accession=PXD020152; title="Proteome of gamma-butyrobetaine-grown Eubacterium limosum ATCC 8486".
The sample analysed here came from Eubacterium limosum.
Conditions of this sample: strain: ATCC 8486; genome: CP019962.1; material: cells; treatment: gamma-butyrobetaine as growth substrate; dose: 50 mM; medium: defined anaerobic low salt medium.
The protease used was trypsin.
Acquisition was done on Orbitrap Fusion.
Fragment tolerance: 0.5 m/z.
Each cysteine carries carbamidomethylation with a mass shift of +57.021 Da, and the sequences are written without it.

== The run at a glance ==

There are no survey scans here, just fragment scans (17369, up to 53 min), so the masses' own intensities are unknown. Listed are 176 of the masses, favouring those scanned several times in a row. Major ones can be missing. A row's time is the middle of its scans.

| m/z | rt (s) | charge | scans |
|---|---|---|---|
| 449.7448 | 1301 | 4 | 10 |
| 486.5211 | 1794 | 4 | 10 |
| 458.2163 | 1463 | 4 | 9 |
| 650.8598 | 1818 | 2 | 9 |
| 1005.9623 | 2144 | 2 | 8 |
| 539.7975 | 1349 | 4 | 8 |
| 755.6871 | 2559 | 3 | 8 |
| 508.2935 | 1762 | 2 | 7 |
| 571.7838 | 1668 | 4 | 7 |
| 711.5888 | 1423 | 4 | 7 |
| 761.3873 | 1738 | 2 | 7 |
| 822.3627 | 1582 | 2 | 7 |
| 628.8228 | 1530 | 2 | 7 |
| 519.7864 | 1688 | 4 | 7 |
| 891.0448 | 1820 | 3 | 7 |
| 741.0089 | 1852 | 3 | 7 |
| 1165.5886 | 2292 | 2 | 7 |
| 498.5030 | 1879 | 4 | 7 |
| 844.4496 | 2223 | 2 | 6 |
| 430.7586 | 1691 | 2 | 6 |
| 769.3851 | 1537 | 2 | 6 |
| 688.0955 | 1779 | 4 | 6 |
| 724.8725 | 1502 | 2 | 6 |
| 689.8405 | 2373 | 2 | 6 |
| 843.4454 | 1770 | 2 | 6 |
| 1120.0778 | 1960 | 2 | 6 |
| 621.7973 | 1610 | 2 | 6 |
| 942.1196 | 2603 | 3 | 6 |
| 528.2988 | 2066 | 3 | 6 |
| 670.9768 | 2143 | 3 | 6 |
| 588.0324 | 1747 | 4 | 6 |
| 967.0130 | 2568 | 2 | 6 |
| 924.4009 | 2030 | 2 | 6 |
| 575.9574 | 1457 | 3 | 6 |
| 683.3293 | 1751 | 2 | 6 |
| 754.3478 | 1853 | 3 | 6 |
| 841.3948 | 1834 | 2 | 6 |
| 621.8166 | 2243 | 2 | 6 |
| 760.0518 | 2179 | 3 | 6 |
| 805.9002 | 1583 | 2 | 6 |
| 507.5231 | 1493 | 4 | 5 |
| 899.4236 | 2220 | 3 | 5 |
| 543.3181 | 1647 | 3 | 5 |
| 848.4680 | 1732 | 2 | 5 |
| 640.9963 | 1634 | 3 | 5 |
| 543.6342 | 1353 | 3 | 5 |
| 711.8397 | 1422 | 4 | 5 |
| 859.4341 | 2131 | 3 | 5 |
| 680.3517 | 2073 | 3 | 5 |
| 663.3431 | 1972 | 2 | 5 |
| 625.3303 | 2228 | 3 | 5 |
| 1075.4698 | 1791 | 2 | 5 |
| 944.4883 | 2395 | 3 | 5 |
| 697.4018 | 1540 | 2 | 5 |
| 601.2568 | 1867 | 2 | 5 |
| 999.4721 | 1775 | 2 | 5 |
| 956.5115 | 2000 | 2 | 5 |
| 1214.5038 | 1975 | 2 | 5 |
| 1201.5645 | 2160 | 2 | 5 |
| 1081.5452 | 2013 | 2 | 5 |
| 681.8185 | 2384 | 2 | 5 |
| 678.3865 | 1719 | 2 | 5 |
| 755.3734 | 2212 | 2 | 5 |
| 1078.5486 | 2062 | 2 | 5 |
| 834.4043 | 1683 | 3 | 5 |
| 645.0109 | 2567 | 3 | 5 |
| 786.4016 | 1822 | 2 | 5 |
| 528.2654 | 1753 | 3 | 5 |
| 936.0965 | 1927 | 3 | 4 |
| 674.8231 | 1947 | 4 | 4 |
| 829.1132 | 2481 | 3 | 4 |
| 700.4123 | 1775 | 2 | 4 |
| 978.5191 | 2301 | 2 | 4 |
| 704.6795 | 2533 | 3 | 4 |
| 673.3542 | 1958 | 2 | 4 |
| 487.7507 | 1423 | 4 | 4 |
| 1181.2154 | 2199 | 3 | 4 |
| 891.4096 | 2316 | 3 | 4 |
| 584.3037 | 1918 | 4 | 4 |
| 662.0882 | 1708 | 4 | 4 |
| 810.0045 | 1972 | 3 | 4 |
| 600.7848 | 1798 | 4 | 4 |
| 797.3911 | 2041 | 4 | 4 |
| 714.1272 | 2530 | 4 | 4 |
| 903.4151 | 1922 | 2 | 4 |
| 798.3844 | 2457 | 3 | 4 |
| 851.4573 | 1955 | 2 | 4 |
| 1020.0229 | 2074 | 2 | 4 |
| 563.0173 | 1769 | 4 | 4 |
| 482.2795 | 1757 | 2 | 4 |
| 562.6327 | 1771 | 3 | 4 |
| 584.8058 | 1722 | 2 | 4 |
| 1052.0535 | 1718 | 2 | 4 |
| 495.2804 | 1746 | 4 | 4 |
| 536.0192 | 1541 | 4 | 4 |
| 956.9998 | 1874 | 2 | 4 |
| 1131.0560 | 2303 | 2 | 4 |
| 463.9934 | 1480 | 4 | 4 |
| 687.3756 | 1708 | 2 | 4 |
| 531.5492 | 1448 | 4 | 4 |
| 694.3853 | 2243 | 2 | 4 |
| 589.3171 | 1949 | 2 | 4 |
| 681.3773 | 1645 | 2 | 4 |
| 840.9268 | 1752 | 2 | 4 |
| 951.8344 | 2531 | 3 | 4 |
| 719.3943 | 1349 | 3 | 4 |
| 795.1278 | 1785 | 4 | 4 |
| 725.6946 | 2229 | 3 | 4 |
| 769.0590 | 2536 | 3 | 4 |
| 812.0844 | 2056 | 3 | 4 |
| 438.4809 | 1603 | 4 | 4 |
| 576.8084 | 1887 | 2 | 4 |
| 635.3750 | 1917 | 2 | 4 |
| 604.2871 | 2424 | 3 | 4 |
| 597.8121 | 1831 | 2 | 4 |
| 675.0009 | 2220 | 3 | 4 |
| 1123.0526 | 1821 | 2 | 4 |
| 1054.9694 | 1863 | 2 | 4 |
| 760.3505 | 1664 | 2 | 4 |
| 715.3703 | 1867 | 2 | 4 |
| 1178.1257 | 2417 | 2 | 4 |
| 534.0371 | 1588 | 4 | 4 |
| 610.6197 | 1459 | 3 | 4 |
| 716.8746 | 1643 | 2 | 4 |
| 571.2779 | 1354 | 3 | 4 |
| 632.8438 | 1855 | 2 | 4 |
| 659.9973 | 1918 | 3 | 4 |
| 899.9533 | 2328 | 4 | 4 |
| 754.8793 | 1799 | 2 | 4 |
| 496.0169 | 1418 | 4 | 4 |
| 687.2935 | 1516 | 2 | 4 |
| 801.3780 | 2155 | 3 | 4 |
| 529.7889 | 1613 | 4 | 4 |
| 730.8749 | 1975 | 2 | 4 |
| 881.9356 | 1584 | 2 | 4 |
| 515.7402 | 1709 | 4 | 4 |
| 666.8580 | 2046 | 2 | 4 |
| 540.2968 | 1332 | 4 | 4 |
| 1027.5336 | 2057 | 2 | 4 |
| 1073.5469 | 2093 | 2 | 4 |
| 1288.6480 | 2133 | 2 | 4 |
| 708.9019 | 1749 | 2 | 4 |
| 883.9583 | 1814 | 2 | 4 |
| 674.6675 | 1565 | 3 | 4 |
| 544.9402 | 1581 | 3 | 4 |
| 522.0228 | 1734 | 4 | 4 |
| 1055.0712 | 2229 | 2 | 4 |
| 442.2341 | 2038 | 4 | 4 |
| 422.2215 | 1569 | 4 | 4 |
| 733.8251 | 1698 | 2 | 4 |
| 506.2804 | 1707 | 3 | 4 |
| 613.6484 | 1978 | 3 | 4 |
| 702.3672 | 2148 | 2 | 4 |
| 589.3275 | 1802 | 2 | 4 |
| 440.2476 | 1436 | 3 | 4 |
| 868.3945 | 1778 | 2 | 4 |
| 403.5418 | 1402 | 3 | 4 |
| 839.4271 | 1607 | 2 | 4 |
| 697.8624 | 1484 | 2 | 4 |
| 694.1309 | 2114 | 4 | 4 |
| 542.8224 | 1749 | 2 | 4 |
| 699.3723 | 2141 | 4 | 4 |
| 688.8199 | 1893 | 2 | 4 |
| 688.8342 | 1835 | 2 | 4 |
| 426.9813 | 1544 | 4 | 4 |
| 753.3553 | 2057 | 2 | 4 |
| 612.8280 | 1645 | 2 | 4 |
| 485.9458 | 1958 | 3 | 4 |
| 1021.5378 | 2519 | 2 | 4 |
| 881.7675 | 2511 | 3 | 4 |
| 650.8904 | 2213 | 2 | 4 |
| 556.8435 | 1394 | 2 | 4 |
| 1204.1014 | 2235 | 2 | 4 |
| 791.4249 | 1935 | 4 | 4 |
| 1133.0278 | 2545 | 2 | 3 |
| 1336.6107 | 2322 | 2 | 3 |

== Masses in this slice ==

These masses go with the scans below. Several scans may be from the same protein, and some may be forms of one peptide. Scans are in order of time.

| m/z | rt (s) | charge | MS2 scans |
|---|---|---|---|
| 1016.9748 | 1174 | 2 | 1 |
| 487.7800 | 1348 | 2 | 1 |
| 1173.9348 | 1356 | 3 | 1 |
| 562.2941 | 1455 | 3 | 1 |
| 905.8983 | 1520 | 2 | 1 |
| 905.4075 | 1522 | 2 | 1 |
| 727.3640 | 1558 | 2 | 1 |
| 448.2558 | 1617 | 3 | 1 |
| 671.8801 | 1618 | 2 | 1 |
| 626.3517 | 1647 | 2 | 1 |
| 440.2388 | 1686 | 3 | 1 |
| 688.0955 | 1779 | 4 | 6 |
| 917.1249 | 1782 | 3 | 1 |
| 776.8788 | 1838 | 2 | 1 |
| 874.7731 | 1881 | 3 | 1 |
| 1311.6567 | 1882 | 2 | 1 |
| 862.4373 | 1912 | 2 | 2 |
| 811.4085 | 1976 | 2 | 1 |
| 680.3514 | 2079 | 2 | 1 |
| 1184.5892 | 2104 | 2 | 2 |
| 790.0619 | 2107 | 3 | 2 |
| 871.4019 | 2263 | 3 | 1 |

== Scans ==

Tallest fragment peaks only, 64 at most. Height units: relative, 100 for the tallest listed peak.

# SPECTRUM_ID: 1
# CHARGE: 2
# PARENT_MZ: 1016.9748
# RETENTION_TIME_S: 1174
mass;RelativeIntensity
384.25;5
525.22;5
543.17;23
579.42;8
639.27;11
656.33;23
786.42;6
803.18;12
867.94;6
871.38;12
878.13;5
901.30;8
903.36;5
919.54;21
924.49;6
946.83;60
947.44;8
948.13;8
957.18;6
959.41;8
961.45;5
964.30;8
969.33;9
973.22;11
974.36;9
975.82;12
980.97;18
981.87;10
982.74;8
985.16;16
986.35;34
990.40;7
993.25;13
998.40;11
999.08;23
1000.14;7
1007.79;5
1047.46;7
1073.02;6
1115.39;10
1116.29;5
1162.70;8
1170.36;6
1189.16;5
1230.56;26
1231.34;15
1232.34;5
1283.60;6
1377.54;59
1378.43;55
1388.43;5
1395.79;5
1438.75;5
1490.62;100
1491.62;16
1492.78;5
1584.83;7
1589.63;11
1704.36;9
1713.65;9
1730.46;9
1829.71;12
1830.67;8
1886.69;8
Call: LDTNVIFDEDYEFEVGK [99%]
From: Transketolase (B2M23_06035, A0AAC9W2G8)
Peak annotations: 525.22 b5-H2O, 543.17 b5, 579.42 y5, 639.27 b6-NH3, 656.33 b6, 803.18 b7, 871.38 y7, 901.30 b8-NH3, 903.36 y15(2+), 969.33 y8-NH3, 986.35 y8, 1007.79 precursor-H2O(2+), 1047.46 b9, 1115.39 y9, 1116.29 y9+i, 1230.56 y10, 1377.54 y11, 1378.43 y11+i, 1490.62 y12, 1491.62 y12+i, 1589.63 y13, 1713.65 b14-NH3, 1829.71 b15, 1830.67 b15+i, 1886.69 b16

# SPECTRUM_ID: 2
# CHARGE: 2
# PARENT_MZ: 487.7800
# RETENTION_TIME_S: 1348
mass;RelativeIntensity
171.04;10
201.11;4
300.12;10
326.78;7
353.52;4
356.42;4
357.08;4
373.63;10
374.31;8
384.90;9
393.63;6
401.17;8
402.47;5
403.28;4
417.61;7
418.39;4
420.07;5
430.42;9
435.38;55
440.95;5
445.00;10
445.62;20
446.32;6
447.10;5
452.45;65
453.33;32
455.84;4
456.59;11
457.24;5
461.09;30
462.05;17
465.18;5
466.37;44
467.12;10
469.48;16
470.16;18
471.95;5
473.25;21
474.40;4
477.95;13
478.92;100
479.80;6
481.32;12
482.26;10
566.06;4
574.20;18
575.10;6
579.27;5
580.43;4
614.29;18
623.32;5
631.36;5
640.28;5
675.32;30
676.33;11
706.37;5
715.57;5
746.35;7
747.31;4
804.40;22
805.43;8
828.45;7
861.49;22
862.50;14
Call: IGETTVQVK [99%]
From: MurNAc-LAA domain-containing protein (B2M23_07270, A0AAC9W2P0)
Peak annotations: 171.04 b2, 300.12 b3, 357.08 y3-NH3, 374.31 y3, 401.17 b4, 473.25 y4, 474.40 y4+i, 478.92 precursor-H2O(2+), 574.20 y5, 575.10 y5+i, 675.32 y6, 676.33 y6+i, 804.40 y7, 805.43 y7+i, 828.45 b8, 861.49 y8, 862.50 y8+i

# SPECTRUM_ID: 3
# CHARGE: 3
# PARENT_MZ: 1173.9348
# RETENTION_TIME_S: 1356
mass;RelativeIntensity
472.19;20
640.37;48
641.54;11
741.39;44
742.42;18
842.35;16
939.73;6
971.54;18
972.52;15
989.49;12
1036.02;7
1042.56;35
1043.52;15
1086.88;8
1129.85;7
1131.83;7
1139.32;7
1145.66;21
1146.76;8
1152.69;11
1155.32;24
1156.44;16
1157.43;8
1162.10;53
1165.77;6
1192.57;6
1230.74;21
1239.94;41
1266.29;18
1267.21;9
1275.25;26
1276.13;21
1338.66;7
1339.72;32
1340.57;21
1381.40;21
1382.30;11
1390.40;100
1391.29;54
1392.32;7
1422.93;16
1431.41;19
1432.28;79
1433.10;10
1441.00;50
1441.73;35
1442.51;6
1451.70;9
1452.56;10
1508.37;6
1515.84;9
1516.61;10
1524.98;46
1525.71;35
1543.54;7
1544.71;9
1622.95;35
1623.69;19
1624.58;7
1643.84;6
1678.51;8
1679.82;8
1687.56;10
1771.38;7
Call: ETGAIVTAEEHSIIGGLAGAVCEVLAETTPAPVEK [99%]
From: Transketolase (B2M23_06035, A0AAC9W2G8)
Peak annotations: 472.19 b5 or y4, 640.37 y6, 641.54 y6+i, 741.39 y7, 742.42 y7+i, 842.35 y8, 939.73 b20(2+), 971.54 y9, 989.49 b21(2+), 1042.56 y10, 1043.52 y10+i, 1139.32 y23-H2O(2+), 1230.74 b25-H2O(2+), 1239.94 b25(2+), 1266.29 b26-H2O(2+), 1275.25 b26(2+), 1338.66 b13, 1339.72 b27(2+), 1381.40 b28-H2O(2+), 1390.40 b28(2+), 1441.00 b29(2+), 1451.70 b14, 1452.56 b14+i, 1515.84 b31-H2O(2+) or y30-H2O(2+), 1524.98 y30(2+) or b31(2+), 1525.71 y14-H2O, 1622.95 b33(2+), 1678.51 b34-H2O(2+), 1687.56 b34(2+)

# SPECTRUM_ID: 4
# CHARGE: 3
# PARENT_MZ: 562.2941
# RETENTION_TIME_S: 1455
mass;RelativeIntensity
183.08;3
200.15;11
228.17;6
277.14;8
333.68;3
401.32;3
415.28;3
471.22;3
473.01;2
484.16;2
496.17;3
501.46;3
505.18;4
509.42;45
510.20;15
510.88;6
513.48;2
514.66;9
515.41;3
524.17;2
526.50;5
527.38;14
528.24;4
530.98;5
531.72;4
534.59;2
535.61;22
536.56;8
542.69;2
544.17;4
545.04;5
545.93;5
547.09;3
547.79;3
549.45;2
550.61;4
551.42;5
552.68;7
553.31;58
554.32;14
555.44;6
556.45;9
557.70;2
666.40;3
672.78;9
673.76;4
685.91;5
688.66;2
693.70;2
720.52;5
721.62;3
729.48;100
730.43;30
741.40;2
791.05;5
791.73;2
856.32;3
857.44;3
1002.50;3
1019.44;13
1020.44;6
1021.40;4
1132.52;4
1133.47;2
Call: NIIERDDYIPAHTK [90%]
From: MurNAc-LAA domain-containing protein (B2M23_07270, A0AAC9W2P0)
Peak annotations: 200.15 a2, 228.17 b2, 277.14 y5(2+) or y7(3+), 415.28 y7(2+), 553.31 y5, 554.32 y5+i, 556.45 precursor-H2O(3+), 666.40 y6, 672.78 y11(2+), 729.48 y12(2+), 741.40 b6, 856.32 b7, 1019.44 b8, 1020.44 b8+i, 1132.52 b9, 1133.47 b9+i

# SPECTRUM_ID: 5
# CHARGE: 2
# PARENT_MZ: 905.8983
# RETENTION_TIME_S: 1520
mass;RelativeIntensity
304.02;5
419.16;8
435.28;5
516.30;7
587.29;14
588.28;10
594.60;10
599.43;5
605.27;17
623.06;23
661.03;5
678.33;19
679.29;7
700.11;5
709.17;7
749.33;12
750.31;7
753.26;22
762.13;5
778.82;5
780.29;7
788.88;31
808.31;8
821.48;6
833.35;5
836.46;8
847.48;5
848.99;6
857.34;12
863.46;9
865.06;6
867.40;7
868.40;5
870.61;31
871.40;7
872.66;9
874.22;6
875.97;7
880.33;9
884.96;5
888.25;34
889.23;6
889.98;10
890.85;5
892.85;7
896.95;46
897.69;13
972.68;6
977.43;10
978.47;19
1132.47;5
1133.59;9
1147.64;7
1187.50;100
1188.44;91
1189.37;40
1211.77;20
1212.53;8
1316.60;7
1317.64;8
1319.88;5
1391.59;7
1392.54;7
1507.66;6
Call: AYASTEPLN[Deamidated]NACVDER [75%]; else AYASTEPLNN[Deamidated]ACVDER [20%]
The peaks do not settle the modification site.
From: MurNAc-LAA domain-containing protein (B2M23_07270, A0AAC9W2P0)
Peak annotations (top candidate): 419.16 y3, 605.27 b6-H2O, 678.33 y5, 679.29 y5+i, 749.33 y6, 750.31 y6+i, 753.26 y13(2+), 788.88 y14(2+), 833.35 b8, 863.46 y7, 870.61 y15(2+), 896.95 precursor-H2O(2+), 897.69 precursor-NH3(2+), 978.47 y8, 1133.59 b11, 1317.64 y11, 1392.54 b13, 1507.66 b14

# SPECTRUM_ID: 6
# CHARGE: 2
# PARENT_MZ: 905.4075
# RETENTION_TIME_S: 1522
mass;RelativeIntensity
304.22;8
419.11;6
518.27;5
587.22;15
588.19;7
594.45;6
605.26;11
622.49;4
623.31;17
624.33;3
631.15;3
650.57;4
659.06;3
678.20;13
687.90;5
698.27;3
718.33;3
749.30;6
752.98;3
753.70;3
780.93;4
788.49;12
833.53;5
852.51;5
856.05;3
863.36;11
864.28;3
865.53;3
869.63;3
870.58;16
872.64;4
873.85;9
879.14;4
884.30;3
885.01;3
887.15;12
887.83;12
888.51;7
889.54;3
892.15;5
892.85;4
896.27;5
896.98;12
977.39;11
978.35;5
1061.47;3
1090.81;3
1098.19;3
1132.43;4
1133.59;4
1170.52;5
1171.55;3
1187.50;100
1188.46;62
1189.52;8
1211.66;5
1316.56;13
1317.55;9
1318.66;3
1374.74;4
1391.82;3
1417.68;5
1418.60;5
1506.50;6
Call: AYASTEPLNNACVDER [99%]
From: MurNAc-LAA domain-containing protein (B2M23_07270, A0AAC9W2P0)
Peak annotations: 304.22 y2, 419.11 y3, 518.27 y4, 605.26 b6-H2O, 623.31 b6, 624.33 b6+i, 678.20 y5, 749.30 y6, 752.98 y13(2+), 788.49 y14(2+), 863.36 y7, 864.28 y7+i, 977.39 y8, 978.35 y8+i, 1061.47 b10, 1132.43 b11, 1133.59 b11+i, 1170.52 y10-NH3, 1171.55 y10-NH3+i, 1187.50 y10, 1188.46 y10+i, 1316.56 y11, 1317.55 y11+i, 1417.68 y12, 1418.60 y12+i, 1506.50 b14

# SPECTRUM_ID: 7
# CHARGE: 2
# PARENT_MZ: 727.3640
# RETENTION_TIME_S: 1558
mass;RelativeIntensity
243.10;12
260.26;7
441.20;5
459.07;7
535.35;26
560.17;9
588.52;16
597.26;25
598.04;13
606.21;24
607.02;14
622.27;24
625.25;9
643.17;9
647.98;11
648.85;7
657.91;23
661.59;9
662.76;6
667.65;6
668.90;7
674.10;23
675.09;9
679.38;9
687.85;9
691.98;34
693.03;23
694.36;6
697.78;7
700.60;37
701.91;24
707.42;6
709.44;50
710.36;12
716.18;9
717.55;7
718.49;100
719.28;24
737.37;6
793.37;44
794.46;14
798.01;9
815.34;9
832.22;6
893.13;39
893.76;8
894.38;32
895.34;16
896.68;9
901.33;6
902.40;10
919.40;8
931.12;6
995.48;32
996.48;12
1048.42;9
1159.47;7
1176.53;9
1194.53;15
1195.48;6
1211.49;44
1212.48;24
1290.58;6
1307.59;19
Call: LESETTGNSFQIK [99%]
From: MurNAc-LAA domain-containing protein (B2M23_07270, A0AAC9W2P0)
Peak annotations: 243.10 b2, 260.26 y2, 441.20 b4-H2O, 459.07 b4, 535.35 y4, 560.17 b5, 606.21 y11(2+), 622.27 y5, 643.17 b6-H2O, 718.49 precursor-H2O(2+), 793.37 y7, 794.46 y7+i, 815.34 b8-NH3, 832.22 b8, 901.33 b9-H2O, 902.40 b9-NH3, 919.40 b9, 995.48 y9, 996.48 y9+i, 1048.42 b10-H2O, 1176.53 b11-H2O, 1194.53 b11, 1195.48 b11+i, 1211.49 y11, 1212.48 y11+i, 1290.58 b12-NH3, 1307.59 b12

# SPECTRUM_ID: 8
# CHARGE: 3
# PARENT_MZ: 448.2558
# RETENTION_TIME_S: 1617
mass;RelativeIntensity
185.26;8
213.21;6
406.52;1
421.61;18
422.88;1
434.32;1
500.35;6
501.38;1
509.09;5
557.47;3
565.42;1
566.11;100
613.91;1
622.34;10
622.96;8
Call: VLNMGSIKPIDR [90%]
From: Transketolase (B2M23_06035, A0AAC9W2G8)
Peak annotations: 185.26 a2, 213.21 b2, 500.35 y4, 501.38 y4+i, 509.09 y9(2+), 566.11 y10(2+), 622.34 y11(2+)

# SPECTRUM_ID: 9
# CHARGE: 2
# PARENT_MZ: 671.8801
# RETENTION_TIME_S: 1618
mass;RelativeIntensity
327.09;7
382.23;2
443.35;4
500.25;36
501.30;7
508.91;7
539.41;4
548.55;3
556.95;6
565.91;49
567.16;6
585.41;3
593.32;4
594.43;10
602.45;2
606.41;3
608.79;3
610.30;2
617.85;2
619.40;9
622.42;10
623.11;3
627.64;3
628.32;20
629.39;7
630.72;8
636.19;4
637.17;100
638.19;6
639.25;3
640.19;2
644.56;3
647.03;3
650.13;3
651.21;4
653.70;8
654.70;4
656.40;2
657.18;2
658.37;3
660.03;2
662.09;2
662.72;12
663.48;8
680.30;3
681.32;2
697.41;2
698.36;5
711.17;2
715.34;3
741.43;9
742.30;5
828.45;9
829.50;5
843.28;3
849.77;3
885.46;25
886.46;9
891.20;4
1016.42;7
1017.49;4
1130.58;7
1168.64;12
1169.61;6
The same neutral mass as scan 8, in a different charge state and at about the same time. Recurring here: that scan's y4, y10(2+) and y11(2+).
Call: VLNMGSIKPIDR [99%]
From: Transketolase (B2M23_06035, A0AAC9W2G8)
Peak annotations: 327.09 b3, 500.25 y4, 501.30 y4+i, 565.91 y10(2+), 610.30 y5-H2O, 622.42 y11(2+), 628.32 y5, 629.39 y5+i, 662.72 precursor-H2O(2+), 697.41 b7-H2O, 698.36 b7-NH3, 715.34 b7, 741.43 y6, 742.30 y6+i, 828.45 y7, 829.50 y7+i, 885.46 y8, 886.46 y8+i, 1016.42 y9, 1017.49 y9+i, 1130.58 y10, 1168.64 b11, 1169.61 b11+i

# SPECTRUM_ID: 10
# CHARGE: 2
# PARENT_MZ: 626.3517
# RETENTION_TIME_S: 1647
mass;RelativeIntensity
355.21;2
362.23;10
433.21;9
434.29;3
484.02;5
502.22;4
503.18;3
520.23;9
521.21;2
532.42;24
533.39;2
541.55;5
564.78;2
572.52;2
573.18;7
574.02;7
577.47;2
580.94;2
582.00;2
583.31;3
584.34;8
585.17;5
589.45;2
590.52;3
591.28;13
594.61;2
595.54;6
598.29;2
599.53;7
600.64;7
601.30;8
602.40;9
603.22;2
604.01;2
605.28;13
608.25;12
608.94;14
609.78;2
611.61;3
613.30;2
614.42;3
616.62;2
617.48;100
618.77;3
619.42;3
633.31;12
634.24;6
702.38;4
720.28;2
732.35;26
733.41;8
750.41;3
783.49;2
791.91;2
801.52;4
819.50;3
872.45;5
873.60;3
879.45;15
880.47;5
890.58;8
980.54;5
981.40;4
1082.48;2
Call: LGTTFVTVANTK [99%]
From: MurNAc-LAA domain-containing protein (B2M23_07270, A0AAC9W2P0)
Peak annotations: 355.21 b4-H2O, 362.23 y3, 433.21 y4, 434.29 y4+i, 502.22 b5-H2O, 520.23 b5, 521.21 b5+i, 532.42 y5 or y10-H2O(2+), 591.28 a6, 601.30 b6-H2O, 617.48 precursor-H2O(2+), 619.42 b6, 633.31 y6, 634.24 y6+i, 702.38 b7-H2O, 732.35 y7, 733.41 y7+i, 819.50 b8, 872.45 b9-H2O, 873.60 b9-H2O+i, 879.45 y8, 880.47 y8+i, 890.58 b9, 980.54 y9

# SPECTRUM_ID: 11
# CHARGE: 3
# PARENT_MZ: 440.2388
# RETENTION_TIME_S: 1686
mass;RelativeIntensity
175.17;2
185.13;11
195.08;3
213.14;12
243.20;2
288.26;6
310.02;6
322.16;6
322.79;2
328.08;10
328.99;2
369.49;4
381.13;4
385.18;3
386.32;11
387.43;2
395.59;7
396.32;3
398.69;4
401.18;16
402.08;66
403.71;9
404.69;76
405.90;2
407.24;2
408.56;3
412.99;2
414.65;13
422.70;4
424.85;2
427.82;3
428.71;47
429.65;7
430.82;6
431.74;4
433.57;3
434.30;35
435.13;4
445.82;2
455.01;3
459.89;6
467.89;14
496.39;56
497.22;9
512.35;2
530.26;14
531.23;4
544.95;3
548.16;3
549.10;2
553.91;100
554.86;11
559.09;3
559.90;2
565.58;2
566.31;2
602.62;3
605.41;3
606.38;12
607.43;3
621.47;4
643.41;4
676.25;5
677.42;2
Call: DPDGYKIEIIR [99%]
From: Aldoketomutase (B2M23_20535, A0AAC9QXZ1)
Peak annotations: 175.17 y1, 185.13 a2, 213.14 b2, 288.26 y2, 328.08 b3, 385.18 b4, 386.32 y6(2+) or b7-H2O(2+), 401.18 y3, 402.08 y10(3+), 434.30 precursor-H2O(3+), 467.89 y7(2+), 496.39 y8(2+), 530.26 y4, 531.23 y4+i, 548.16 b5, 553.91 y9(2+), 643.41 y5, 676.25 b6, 677.42 b6+i

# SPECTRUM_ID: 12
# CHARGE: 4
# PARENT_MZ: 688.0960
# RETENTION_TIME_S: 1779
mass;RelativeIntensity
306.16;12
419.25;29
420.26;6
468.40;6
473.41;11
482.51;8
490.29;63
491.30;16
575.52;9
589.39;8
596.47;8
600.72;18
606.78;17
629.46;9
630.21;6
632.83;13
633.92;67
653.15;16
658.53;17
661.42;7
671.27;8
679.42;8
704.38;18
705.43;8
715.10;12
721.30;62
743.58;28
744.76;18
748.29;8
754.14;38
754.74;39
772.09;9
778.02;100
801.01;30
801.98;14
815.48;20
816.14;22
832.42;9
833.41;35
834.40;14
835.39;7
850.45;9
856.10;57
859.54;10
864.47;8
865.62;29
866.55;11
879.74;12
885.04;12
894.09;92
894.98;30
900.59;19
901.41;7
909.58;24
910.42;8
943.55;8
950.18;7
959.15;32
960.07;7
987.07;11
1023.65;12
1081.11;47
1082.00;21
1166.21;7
Call: IALTHAGISVGEDGGSHQSVEDVALMR [99%]
From: Transketolase (B2M23_06035, A0AAC9W2G8)
Peak annotations: 306.16 y2, 419.25 y3, 420.26 y3+i, 482.51 b10(2+), 490.29 y4, 491.30 y4+i, 575.52 b12(2+), 589.39 y5, 596.47 y17(3+), 606.78 b19(3+), 629.46 y18(3+), 632.83 b13(2+), 658.53 y19(3+), 661.42 b14(2+), 704.38 y6, 705.43 y6+i, 715.10 y13(2+) or y21(3+), 721.30 b22(3+), 743.58 y14(2+), 754.14 b23(3+), 778.02 b24(3+), 801.01 y15(2+), 815.48 y7-H2O or b25(3+), 833.41 y7, 834.40 y7+i, 856.10 y25(3+), 864.47 b9, 865.62 y16(2+), 879.74 y26(3+), 894.09 y17(2+), 900.59 b19-H2O(2+), 909.58 b19(2+), 943.55 y18(2+), 950.18 b20-H2O(2+), 959.15 b20(2+), 987.07 y19(2+), 1023.65 b21(2+), 1081.11 b22(2+), 1166.21 b24(2+)

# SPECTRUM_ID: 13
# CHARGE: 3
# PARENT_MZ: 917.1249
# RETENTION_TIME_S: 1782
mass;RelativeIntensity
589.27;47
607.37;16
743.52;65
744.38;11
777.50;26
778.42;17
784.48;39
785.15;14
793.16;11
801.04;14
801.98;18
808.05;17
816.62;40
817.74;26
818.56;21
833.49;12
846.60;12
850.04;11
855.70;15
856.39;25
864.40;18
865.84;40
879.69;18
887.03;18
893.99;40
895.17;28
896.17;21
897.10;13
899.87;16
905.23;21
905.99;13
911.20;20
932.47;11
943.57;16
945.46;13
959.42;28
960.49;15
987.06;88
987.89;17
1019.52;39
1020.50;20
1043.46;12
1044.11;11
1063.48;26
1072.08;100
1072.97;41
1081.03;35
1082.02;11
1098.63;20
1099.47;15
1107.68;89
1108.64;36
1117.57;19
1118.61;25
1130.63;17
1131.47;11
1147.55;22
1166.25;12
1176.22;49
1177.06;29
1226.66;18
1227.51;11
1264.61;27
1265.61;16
The same neutral mass as scan 12, in a different charge state and at about the same time. The peaks in common include that scan's b24(2+), y5, y7, y14(2+), y15(2+), y17(2+), y18(2+) and y19(2+).
Call: IALTHAGISVGEDGGSHQSVEDVALMR [99%]
From: Transketolase (B2M23_06035, A0AAC9W2G8)
Peak annotations: 589.27 y5, 607.37 b6, 743.52 y14(2+), 777.50 b8, 778.42 b8+i, 784.48 y23(3+), 801.04 y15(2+), 801.98 b17(2+), 833.49 y7, 864.40 b9, 865.84 b18(2+) or y16(2+), 893.99 y17(2+), 911.20 precursor-H2O(3+), 932.47 y8, 943.57 y18(2+), 959.42 b20(2+), 987.06 y19(2+), 1019.52 y9, 1043.46 y20(2+), 1072.08 y21(2+), 1081.03 b22(2+), 1107.68 y22(2+), 1130.63 b23(2+), 1147.55 y10, 1166.25 b24(2+), 1176.22 y23(2+), 1226.66 y24(2+), 1264.61 b13, 1265.61 b13+i

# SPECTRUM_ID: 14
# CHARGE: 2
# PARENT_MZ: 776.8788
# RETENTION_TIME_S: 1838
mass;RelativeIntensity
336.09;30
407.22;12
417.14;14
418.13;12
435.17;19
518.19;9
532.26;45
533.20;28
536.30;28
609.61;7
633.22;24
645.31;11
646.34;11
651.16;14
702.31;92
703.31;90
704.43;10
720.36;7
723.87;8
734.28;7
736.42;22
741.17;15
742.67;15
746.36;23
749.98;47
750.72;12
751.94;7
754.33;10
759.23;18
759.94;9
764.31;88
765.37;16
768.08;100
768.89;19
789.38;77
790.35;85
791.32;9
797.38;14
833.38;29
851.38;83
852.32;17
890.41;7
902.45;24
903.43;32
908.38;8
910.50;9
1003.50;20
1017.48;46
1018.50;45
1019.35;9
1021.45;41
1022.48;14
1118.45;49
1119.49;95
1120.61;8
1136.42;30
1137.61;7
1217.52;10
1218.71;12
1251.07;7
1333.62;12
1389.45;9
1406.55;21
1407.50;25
Call: GYDVTDLSGLDNGVK [99%]
From: Aldoketomutase (B2M23_20535, A0AAC9QXZ1)
Peak annotations: 336.09 b3, 407.22 a4, 417.14 b4-H2O or y4, 435.17 b4, 518.19 b5-H2O, 532.26 y5, 536.30 b5, 609.61 y12(2+), 633.22 b6-H2O, 645.31 y6, 651.16 b6, 702.31 y7, 746.36 b7-H2O, 764.31 b7, 765.37 b7+i, 768.08 precursor-H2O(2+), 789.38 y8, 833.38 b8-H2O, 851.38 b8, 852.32 b8+i, 890.41 b9-H2O, 902.45 y9, 908.38 b9, 1003.50 b10-H2O, 1017.48 y10, 1021.45 b10, 1022.48 b10+i, 1118.45 y11, 1136.42 b11, 1137.61 b11+i, 1217.52 y12, 1406.55 b14

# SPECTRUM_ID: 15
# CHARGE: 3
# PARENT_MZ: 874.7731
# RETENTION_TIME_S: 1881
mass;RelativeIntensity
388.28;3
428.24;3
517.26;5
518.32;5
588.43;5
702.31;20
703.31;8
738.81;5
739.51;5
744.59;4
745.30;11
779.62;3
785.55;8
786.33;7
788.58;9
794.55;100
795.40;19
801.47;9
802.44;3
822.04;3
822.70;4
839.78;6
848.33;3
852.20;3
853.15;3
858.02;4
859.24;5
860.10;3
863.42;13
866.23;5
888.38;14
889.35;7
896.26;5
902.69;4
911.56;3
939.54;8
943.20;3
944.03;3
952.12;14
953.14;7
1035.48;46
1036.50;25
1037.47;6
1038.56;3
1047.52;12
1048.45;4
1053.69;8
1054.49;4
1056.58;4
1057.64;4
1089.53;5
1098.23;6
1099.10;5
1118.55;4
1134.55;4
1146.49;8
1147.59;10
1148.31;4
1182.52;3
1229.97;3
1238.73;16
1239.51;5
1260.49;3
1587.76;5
Call: ASGIVTSESSQVNNNVFSVNAEQLK [99%]
From: MurNAc-LAA domain-containing protein (B2M23_07270, A0AAC9W2P0)
Peak annotations: 388.28 y3, 428.24 b5, 517.26 y4, 702.31 y6, 703.31 y6+i, 738.81 y13(2+), 745.30 b8, 788.58 y14(2+), 794.55 b16(2+), 801.47 y7, 802.44 y7+i, 888.38 y8, 889.35 y8+i, 911.56 b18(2+), 939.54 y17(2+), 952.12 b19-H2O(2+), 1035.48 y9, 1036.50 y9+i, 1047.52 b11 or y19(2+), 1134.55 y10, 1146.49 b12, 1147.59 y21(2+), 1238.73 b24(2+), 1260.49 b13, 1587.76 b16

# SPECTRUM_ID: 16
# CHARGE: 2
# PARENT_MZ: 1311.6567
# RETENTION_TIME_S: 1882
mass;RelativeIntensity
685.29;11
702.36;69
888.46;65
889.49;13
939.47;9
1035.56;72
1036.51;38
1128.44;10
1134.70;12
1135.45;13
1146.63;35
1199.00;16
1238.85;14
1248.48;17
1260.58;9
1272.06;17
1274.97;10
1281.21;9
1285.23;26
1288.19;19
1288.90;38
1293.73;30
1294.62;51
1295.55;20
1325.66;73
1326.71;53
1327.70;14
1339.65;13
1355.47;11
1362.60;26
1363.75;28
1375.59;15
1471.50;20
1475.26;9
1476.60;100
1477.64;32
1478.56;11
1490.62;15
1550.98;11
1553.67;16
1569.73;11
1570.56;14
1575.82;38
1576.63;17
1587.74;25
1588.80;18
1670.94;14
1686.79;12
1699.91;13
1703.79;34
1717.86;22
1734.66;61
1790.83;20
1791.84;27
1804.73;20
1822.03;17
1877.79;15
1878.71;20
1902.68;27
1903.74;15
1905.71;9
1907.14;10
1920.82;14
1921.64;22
Same neutral mass as scan 15, in a different charge state and at about the same time. Recurring here: scan 15's b12, b13, b16, y6, y8, y9, y10 and y17(2+).
Call: ASGIVTSESSQVNNNVFSVNAEQLK [99%]
From: MurNAc-LAA domain-containing protein (B2M23_07270, A0AAC9W2P0)
Peak annotations: 685.29 y6-NH3, 702.36 y6, 888.46 y8, 889.49 y8+i, 939.47 y17(2+), 1035.56 y9, 1036.51 y9+i, 1128.44 b12-H2O, 1134.70 y10, 1146.63 b12, 1260.58 b13, 1362.60 y12, 1363.75 y12+i, 1476.60 y13, 1477.64 y13+i, 1569.73 b16-H2O, 1575.82 y14, 1576.63 y14+i, 1587.74 b16, 1588.80 b16+i, 1686.79 y15-NH3, 1703.79 y15, 1717.86 b17-NH3, 1734.66 b17, 1790.83 y16, 1804.73 b18-NH3, 1877.79 y17, 1878.71 y17+i, 1920.82 b19

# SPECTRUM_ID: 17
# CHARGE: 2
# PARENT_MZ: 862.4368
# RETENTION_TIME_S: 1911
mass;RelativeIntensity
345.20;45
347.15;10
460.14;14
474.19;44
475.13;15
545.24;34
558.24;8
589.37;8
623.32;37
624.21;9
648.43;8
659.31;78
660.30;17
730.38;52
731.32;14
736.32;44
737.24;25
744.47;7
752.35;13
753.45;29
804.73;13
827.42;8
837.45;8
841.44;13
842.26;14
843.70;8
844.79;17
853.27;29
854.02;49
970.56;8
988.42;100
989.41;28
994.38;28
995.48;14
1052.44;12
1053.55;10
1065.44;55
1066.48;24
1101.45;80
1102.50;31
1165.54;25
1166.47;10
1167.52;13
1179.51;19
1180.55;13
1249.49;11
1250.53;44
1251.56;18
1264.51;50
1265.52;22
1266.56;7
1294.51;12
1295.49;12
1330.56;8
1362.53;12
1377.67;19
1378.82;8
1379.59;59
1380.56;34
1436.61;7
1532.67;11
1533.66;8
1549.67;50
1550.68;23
Call: FAQLYIEEANAEGIR [99%]
From: MurNAc-LAA domain-containing protein (B2M23_07270, A0AAC9W2P0)
Peak annotations: 345.20 y3, 347.15 b3, 460.14 b4, 474.19 y4, 475.13 y4+i, 545.24 y5, 623.32 b5, 624.21 b5+i, 659.31 y6, 660.30 y6+i, 730.38 y7, 731.32 y7+i, 736.32 b6, 737.24 b6+i, 744.47 y13-H2O(2+), 753.45 y13(2+), 841.44 y8-H2O, 842.26 y8-NH3, 853.27 precursor-H2O(2+), 988.42 y9, 989.41 y9+i, 994.38 b8, 995.48 b8+i, 1065.44 b9, 1066.48 b9+i, 1101.45 y10, 1102.50 y10+i, 1179.51 b10, 1180.55 b10+i, 1250.53 b11, 1251.56 b11+i, 1264.51 y11, 1265.52 y11+i, 1362.53 b12-NH3, 1377.67 y12, 1378.82 y12+i, 1379.59 b12, 1380.56 b12+i, 1436.61 b13, 1532.67 b14-NH3, 1533.66 b14-NH3+i, 1549.67 b14, 1550.68 b14+i

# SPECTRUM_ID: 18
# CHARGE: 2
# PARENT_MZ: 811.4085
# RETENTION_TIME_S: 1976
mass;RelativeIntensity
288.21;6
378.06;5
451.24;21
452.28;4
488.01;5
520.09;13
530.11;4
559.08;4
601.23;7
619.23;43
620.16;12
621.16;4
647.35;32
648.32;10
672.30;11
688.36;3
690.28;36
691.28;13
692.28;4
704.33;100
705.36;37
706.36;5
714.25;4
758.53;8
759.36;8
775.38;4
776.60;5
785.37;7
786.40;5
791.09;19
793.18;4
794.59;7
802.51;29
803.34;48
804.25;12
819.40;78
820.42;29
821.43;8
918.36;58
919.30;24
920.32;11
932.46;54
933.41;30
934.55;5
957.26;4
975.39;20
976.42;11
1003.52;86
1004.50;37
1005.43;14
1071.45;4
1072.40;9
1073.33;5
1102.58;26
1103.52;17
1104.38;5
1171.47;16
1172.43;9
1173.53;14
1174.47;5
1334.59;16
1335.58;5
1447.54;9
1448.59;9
Call: MMDAAVAIDGPVYIR [99%]
From: Transketolase (B2M23_06035, A0AAC9W2G8)
Peak annotations: 288.21 y2, 378.06 b3, 451.24 y3, 452.28 y3+i, 520.09 b5, 601.23 b6-H2O, 619.23 b6, 620.16 b6+i, 647.35 y5, 648.32 y5+i, 672.30 b7-H2O, 690.28 b7, 691.28 b7+i, 704.33 y6, 705.36 y6+i, 775.38 a8, 785.37 b8-H2O, 802.51 precursor-H2O(2+), 803.34 b8, 804.25 b8+i, 819.40 y7, 820.42 y7+i, 918.36 b9, 919.30 b9+i, 932.46 y8, 933.41 y8+i, 957.26 b10-H2O, 975.39 b10, 976.42 b10+i, 1003.52 y9, 1004.50 y9+i, 1072.40 b11, 1073.33 b11+i, 1102.58 y10, 1103.52 y10+i, 1171.47 b12, 1172.43 b12+i, 1173.53 y11, 1174.47 y11+i, 1334.59 b13, 1335.58 b13+i, 1447.54 b14, 1448.59 b14+i

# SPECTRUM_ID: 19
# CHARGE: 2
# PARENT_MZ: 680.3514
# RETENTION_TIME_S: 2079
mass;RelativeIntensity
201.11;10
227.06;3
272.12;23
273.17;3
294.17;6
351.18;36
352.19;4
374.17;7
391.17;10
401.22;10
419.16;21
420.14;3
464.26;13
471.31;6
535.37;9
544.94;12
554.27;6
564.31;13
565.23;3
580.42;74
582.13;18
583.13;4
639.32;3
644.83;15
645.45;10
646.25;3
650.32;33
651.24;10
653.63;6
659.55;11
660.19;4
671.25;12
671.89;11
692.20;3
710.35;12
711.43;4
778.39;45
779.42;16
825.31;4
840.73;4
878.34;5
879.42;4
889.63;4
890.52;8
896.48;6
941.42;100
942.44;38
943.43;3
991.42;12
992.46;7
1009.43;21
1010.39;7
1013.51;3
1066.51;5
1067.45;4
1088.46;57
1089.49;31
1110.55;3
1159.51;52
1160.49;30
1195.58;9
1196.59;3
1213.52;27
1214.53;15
Call: SLAFYQDALGFK [99%]
From: Aldoketomutase (B2M23_20535, A0AAC9QXZ1)
Peak annotations: 201.11 b2, 272.12 b3, 294.17 y2, 351.18 y3, 352.19 y3+i, 391.17 a4, 401.22 b4-H2O, 419.16 b4, 420.14 b4+i, 464.26 y4, 471.31 y8(2+), 535.37 y5, 544.94 y9(2+), 554.27 a5, 564.31 b5-H2O, 580.42 y10(2+), 582.13 b5, 583.13 b5+i, 650.32 y6, 651.24 y6+i, 671.25 precursor-H2O(2+), 692.20 b6-H2O, 710.35 b6, 711.43 b6+i, 778.39 y7, 779.42 y7+i, 825.31 b7, 878.34 b8-H2O, 896.48 b8, 941.42 y8, 942.44 y8+i, 991.42 b9-H2O, 1009.43 b9, 1010.39 b9+i, 1066.51 b10, 1067.45 b10+i, 1088.46 y9, 1089.49 y9+i, 1159.51 y10, 1160.49 y10+i, 1195.58 b11-H2O, 1213.52 b11, 1214.53 b11+i

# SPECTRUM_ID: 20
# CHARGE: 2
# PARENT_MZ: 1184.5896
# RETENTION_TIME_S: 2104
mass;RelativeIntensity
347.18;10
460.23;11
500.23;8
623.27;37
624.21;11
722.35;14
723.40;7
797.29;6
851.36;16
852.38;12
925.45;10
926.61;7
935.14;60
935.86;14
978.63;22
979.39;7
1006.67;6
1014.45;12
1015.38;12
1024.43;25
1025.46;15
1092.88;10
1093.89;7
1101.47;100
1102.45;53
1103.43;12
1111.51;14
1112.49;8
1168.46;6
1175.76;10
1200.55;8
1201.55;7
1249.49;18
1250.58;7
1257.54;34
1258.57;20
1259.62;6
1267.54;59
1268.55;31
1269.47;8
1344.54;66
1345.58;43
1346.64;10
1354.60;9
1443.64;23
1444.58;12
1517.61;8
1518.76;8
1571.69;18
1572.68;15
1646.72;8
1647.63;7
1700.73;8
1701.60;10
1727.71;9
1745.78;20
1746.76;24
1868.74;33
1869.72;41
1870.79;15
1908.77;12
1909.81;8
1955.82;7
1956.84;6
Call: ALDLSPAEQVSGVSYEVYIGDR [99%]
From: MurNAc-LAA domain-containing protein (B2M23_07270, A0AAC9W2P0)
Peak annotations: 347.18 y3, 460.23 y4, 500.23 b5, 623.27 y5, 624.21 y5+i, 722.35 y6, 723.40 y6+i, 797.29 b8, 851.36 y7, 852.38 y7+i, 925.45 b9, 926.61 b9+i, 935.14 y17(2+), 978.63 y18(2+), 1014.45 y8, 1024.43 b10, 1025.46 b10+i, 1101.47 y9, 1102.45 y9+i, 1111.51 b11, 1112.49 b11+i, 1168.46 b12, 1175.76 precursor-H2O(2+), 1200.55 y10, 1201.55 y10+i, 1249.49 b13-H2O, 1257.54 y11, 1258.57 y11+i, 1267.54 b13, 1268.55 b13+i, 1344.54 y12, 1345.58 y12+i, 1354.60 b14, 1443.64 y13, 1444.58 y13+i, 1517.61 b15, 1518.76 b15+i, 1571.69 y14, 1572.68 y14+i, 1646.72 b16, 1647.63 b16+i, 1700.73 y15, 1701.60 y15+i, 1727.71 b17-H2O, 1745.78 b17, 1746.76 b17+i, 1868.74 y17, 1869.72 y17+i, 1908.77 b18, 1909.81 b18+i, 1955.82 y18, 1956.84 y18+i

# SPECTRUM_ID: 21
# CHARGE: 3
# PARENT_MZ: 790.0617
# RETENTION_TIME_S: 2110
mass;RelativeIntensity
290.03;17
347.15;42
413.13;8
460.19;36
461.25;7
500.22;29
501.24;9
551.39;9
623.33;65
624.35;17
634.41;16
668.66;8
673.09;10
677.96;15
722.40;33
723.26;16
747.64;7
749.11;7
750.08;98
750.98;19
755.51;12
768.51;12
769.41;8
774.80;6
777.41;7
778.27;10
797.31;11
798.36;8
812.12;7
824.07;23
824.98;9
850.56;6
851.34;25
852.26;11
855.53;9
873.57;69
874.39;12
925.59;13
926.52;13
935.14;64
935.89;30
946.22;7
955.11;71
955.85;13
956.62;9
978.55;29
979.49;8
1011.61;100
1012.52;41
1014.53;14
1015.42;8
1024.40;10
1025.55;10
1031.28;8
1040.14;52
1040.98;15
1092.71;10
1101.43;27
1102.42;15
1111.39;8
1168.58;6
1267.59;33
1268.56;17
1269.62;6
The same neutral mass as scan 20, in a different charge state and at about the same time. The peaks in common include scan 20's y3, y4, y5, y7, y8, y9, y17(2+) and y18(2+).
Call: ALDLSPAEQVSGVSYEVYIGDR [99%]
From: MurNAc-LAA domain-containing protein (B2M23_07270, A0AAC9W2P0)
Peak annotations: 290.03 y2, 347.15 y3, 413.13 b4, 460.19 y4, 461.25 y4+i, 500.22 b5, 501.24 b5+i, 551.39 y9(2+), 623.33 y5, 624.35 y5+i, 634.41 b13(2+), 673.09 y12(2+), 677.96 b14(2+), 722.40 y6 or y13(2+), 777.41 y14-H2O(2+), 797.31 b8, 824.07 b16(2+), 851.34 y7, 852.26 y7+i, 873.57 b17(2+), 935.14 y17(2+), 955.11 b18(2+), 978.55 y18(2+), 1011.61 b19(2+), 1014.53 y8, 1015.42 y8+i, 1024.40 b10, 1040.14 b20(2+), 1092.71 y20(2+), 1101.43 y9, 1102.42 y9+i, 1111.39 b11, 1168.58 b12, 1267.59 b13, 1268.56 b13+i

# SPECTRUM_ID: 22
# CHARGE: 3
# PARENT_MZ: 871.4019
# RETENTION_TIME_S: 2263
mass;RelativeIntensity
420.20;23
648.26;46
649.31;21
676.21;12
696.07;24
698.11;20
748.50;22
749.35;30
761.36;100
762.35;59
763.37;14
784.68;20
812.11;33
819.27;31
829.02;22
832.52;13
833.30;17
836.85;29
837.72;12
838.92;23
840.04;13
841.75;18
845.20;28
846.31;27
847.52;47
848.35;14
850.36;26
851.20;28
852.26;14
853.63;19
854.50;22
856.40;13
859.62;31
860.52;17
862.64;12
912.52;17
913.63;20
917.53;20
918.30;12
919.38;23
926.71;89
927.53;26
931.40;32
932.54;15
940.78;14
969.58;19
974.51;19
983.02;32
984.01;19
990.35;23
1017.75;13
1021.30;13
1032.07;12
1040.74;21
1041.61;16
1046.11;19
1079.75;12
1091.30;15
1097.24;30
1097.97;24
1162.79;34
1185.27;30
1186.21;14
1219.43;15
Call: ENPN[Deamidated]GYGWATGANYGQGIIDIMNR [70%]; else EN[Deamidated]PNGYGWATGANYGQGIIDIMNR [10%]
The peaks do not settle the modification site.
From: MurNAc-LAA domain-containing protein (B2M23_07270, A0AAC9W2P0)
Peak annotations (top candidate): 420.20 y3, 648.26 y5, 649.31 y5+i, 676.21 b6, 761.36 y6, 762.35 y6+i, 812.11 y15(2+), 847.52 y16(2+), 856.40 y7-H2O, 917.53 b18-H2O(2+), 919.38 b8, 926.71 b18(2+), 931.40 y8, 932.54 y8+i, 983.02 b19(2+), 990.35 b9, 1097.24 b21(2+), 1162.79 b22(2+), 1185.27 y22(2+), 1219.43 b12

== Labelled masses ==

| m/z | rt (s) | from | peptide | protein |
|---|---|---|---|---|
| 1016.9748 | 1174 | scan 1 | LDTNVIFDEDYEFEVGK | Transketolase (A0AAC9W2G8) |
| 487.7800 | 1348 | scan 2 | IGETTVQVK | MurNAc-LAA domain-containing protein (A0AAC9W2P0) |
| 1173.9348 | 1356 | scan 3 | ETGAIVTAEEHSIIGGLAGAVCEVLAETTPAPVEK | Transketolase (A0AAC9W2G8) |
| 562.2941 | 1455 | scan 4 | NIIERDDYIPAHTK | MurNAc-LAA domain-containing protein (A0AAC9W2P0) |
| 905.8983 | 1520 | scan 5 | AYASTEPLN[Deamidated]NACVDER (site uncertain) | MurNAc-LAA domain-containing protein (A0AAC9W2P0) |
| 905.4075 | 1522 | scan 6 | AYASTEPLNNACVDER | MurNAc-LAA domain-containing protein (A0AAC9W2P0) |
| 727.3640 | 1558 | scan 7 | LESETTGNSFQIK | MurNAc-LAA domain-containing protein (A0AAC9W2P0) |
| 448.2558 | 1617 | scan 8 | VLNMGSIKPIDR | Transketolase (A0AAC9W2G8) |
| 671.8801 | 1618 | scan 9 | VLNMGSIKPIDR | Transketolase (A0AAC9W2G8) |
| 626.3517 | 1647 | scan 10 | LGTTFVTVANTK | MurNAc-LAA domain-containing protein (A0AAC9W2P0) |
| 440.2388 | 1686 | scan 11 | DPDGYKIEIIR | Aldoketomutase (A0AAC9QXZ1) |
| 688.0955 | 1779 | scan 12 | IALTHAGISVGEDGGSHQSVEDVALMR | Transketolase (A0AAC9W2G8) |
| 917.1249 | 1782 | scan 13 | IALTHAGISVGEDGGSHQSVEDVALMR | Transketolase (A0AAC9W2G8) |
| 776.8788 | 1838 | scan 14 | GYDVTDLSGLDNGVK | Aldoketomutase (A0AAC9QXZ1) |
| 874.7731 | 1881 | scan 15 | ASGIVTSESSQVNNNVFSVNAEQLK | MurNAc-LAA domain-containing protein (A0AAC9W2P0) |
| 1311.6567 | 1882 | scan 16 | ASGIVTSESSQVNNNVFSVNAEQLK | MurNAc-LAA domain-containing protein (A0AAC9W2P0) |
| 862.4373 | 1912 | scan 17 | FAQLYIEEANAEGIR | MurNAc-LAA domain-containing protein (A0AAC9W2P0) |
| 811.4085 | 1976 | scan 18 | MMDAAVAIDGPVYIR | Transketolase (A0AAC9W2G8) |
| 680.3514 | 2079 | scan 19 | SLAFYQDALGFK | Aldoketomutase (A0AAC9QXZ1) |
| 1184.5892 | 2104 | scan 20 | ALDLSPAEQVSGVSYEVYIGDR | MurNAc-LAA domain-containing protein (A0AAC9W2P0) |
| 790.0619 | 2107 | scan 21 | ALDLSPAEQVSGVSYEVYIGDR | MurNAc-LAA domain-containing protein (A0AAC9W2P0) |
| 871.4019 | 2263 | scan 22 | ENPN[Deamidated]GYGWATGANYGQGIIDIMNR (site uncertain) | MurNAc-LAA domain-containing protein (A0AAC9W2P0) |

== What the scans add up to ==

- Scans 1, 3, 8, 9, 12, 13 and 18: 5 peptides of Transketolase (B2M23_06035, A0AAC9W2G8). These scans cover residues 102-128, 147-161, 165-181, 219-230 and 239-273 of its 313 residues.
- Scans 2, 4, 5, 6, 7, 10, 15, 16, 17, 20, 21 and 22: 9 peptides of MurNAc-LAA domain-containing protein (B2M23_07270, A0AAC9W2P0). These scans cover residues 205-218, 266-290, 354-365, 373-407, 453-461, 811-825, 892-907 and 926-949 of its 951 residues.
- Scans 11, 14 and 19: 3 peptides of Aldoketomutase (B2M23_20535, A0AAC9QXZ1). These scans cover residues 19-30, 95-109 and 116-126 of its 128 residues.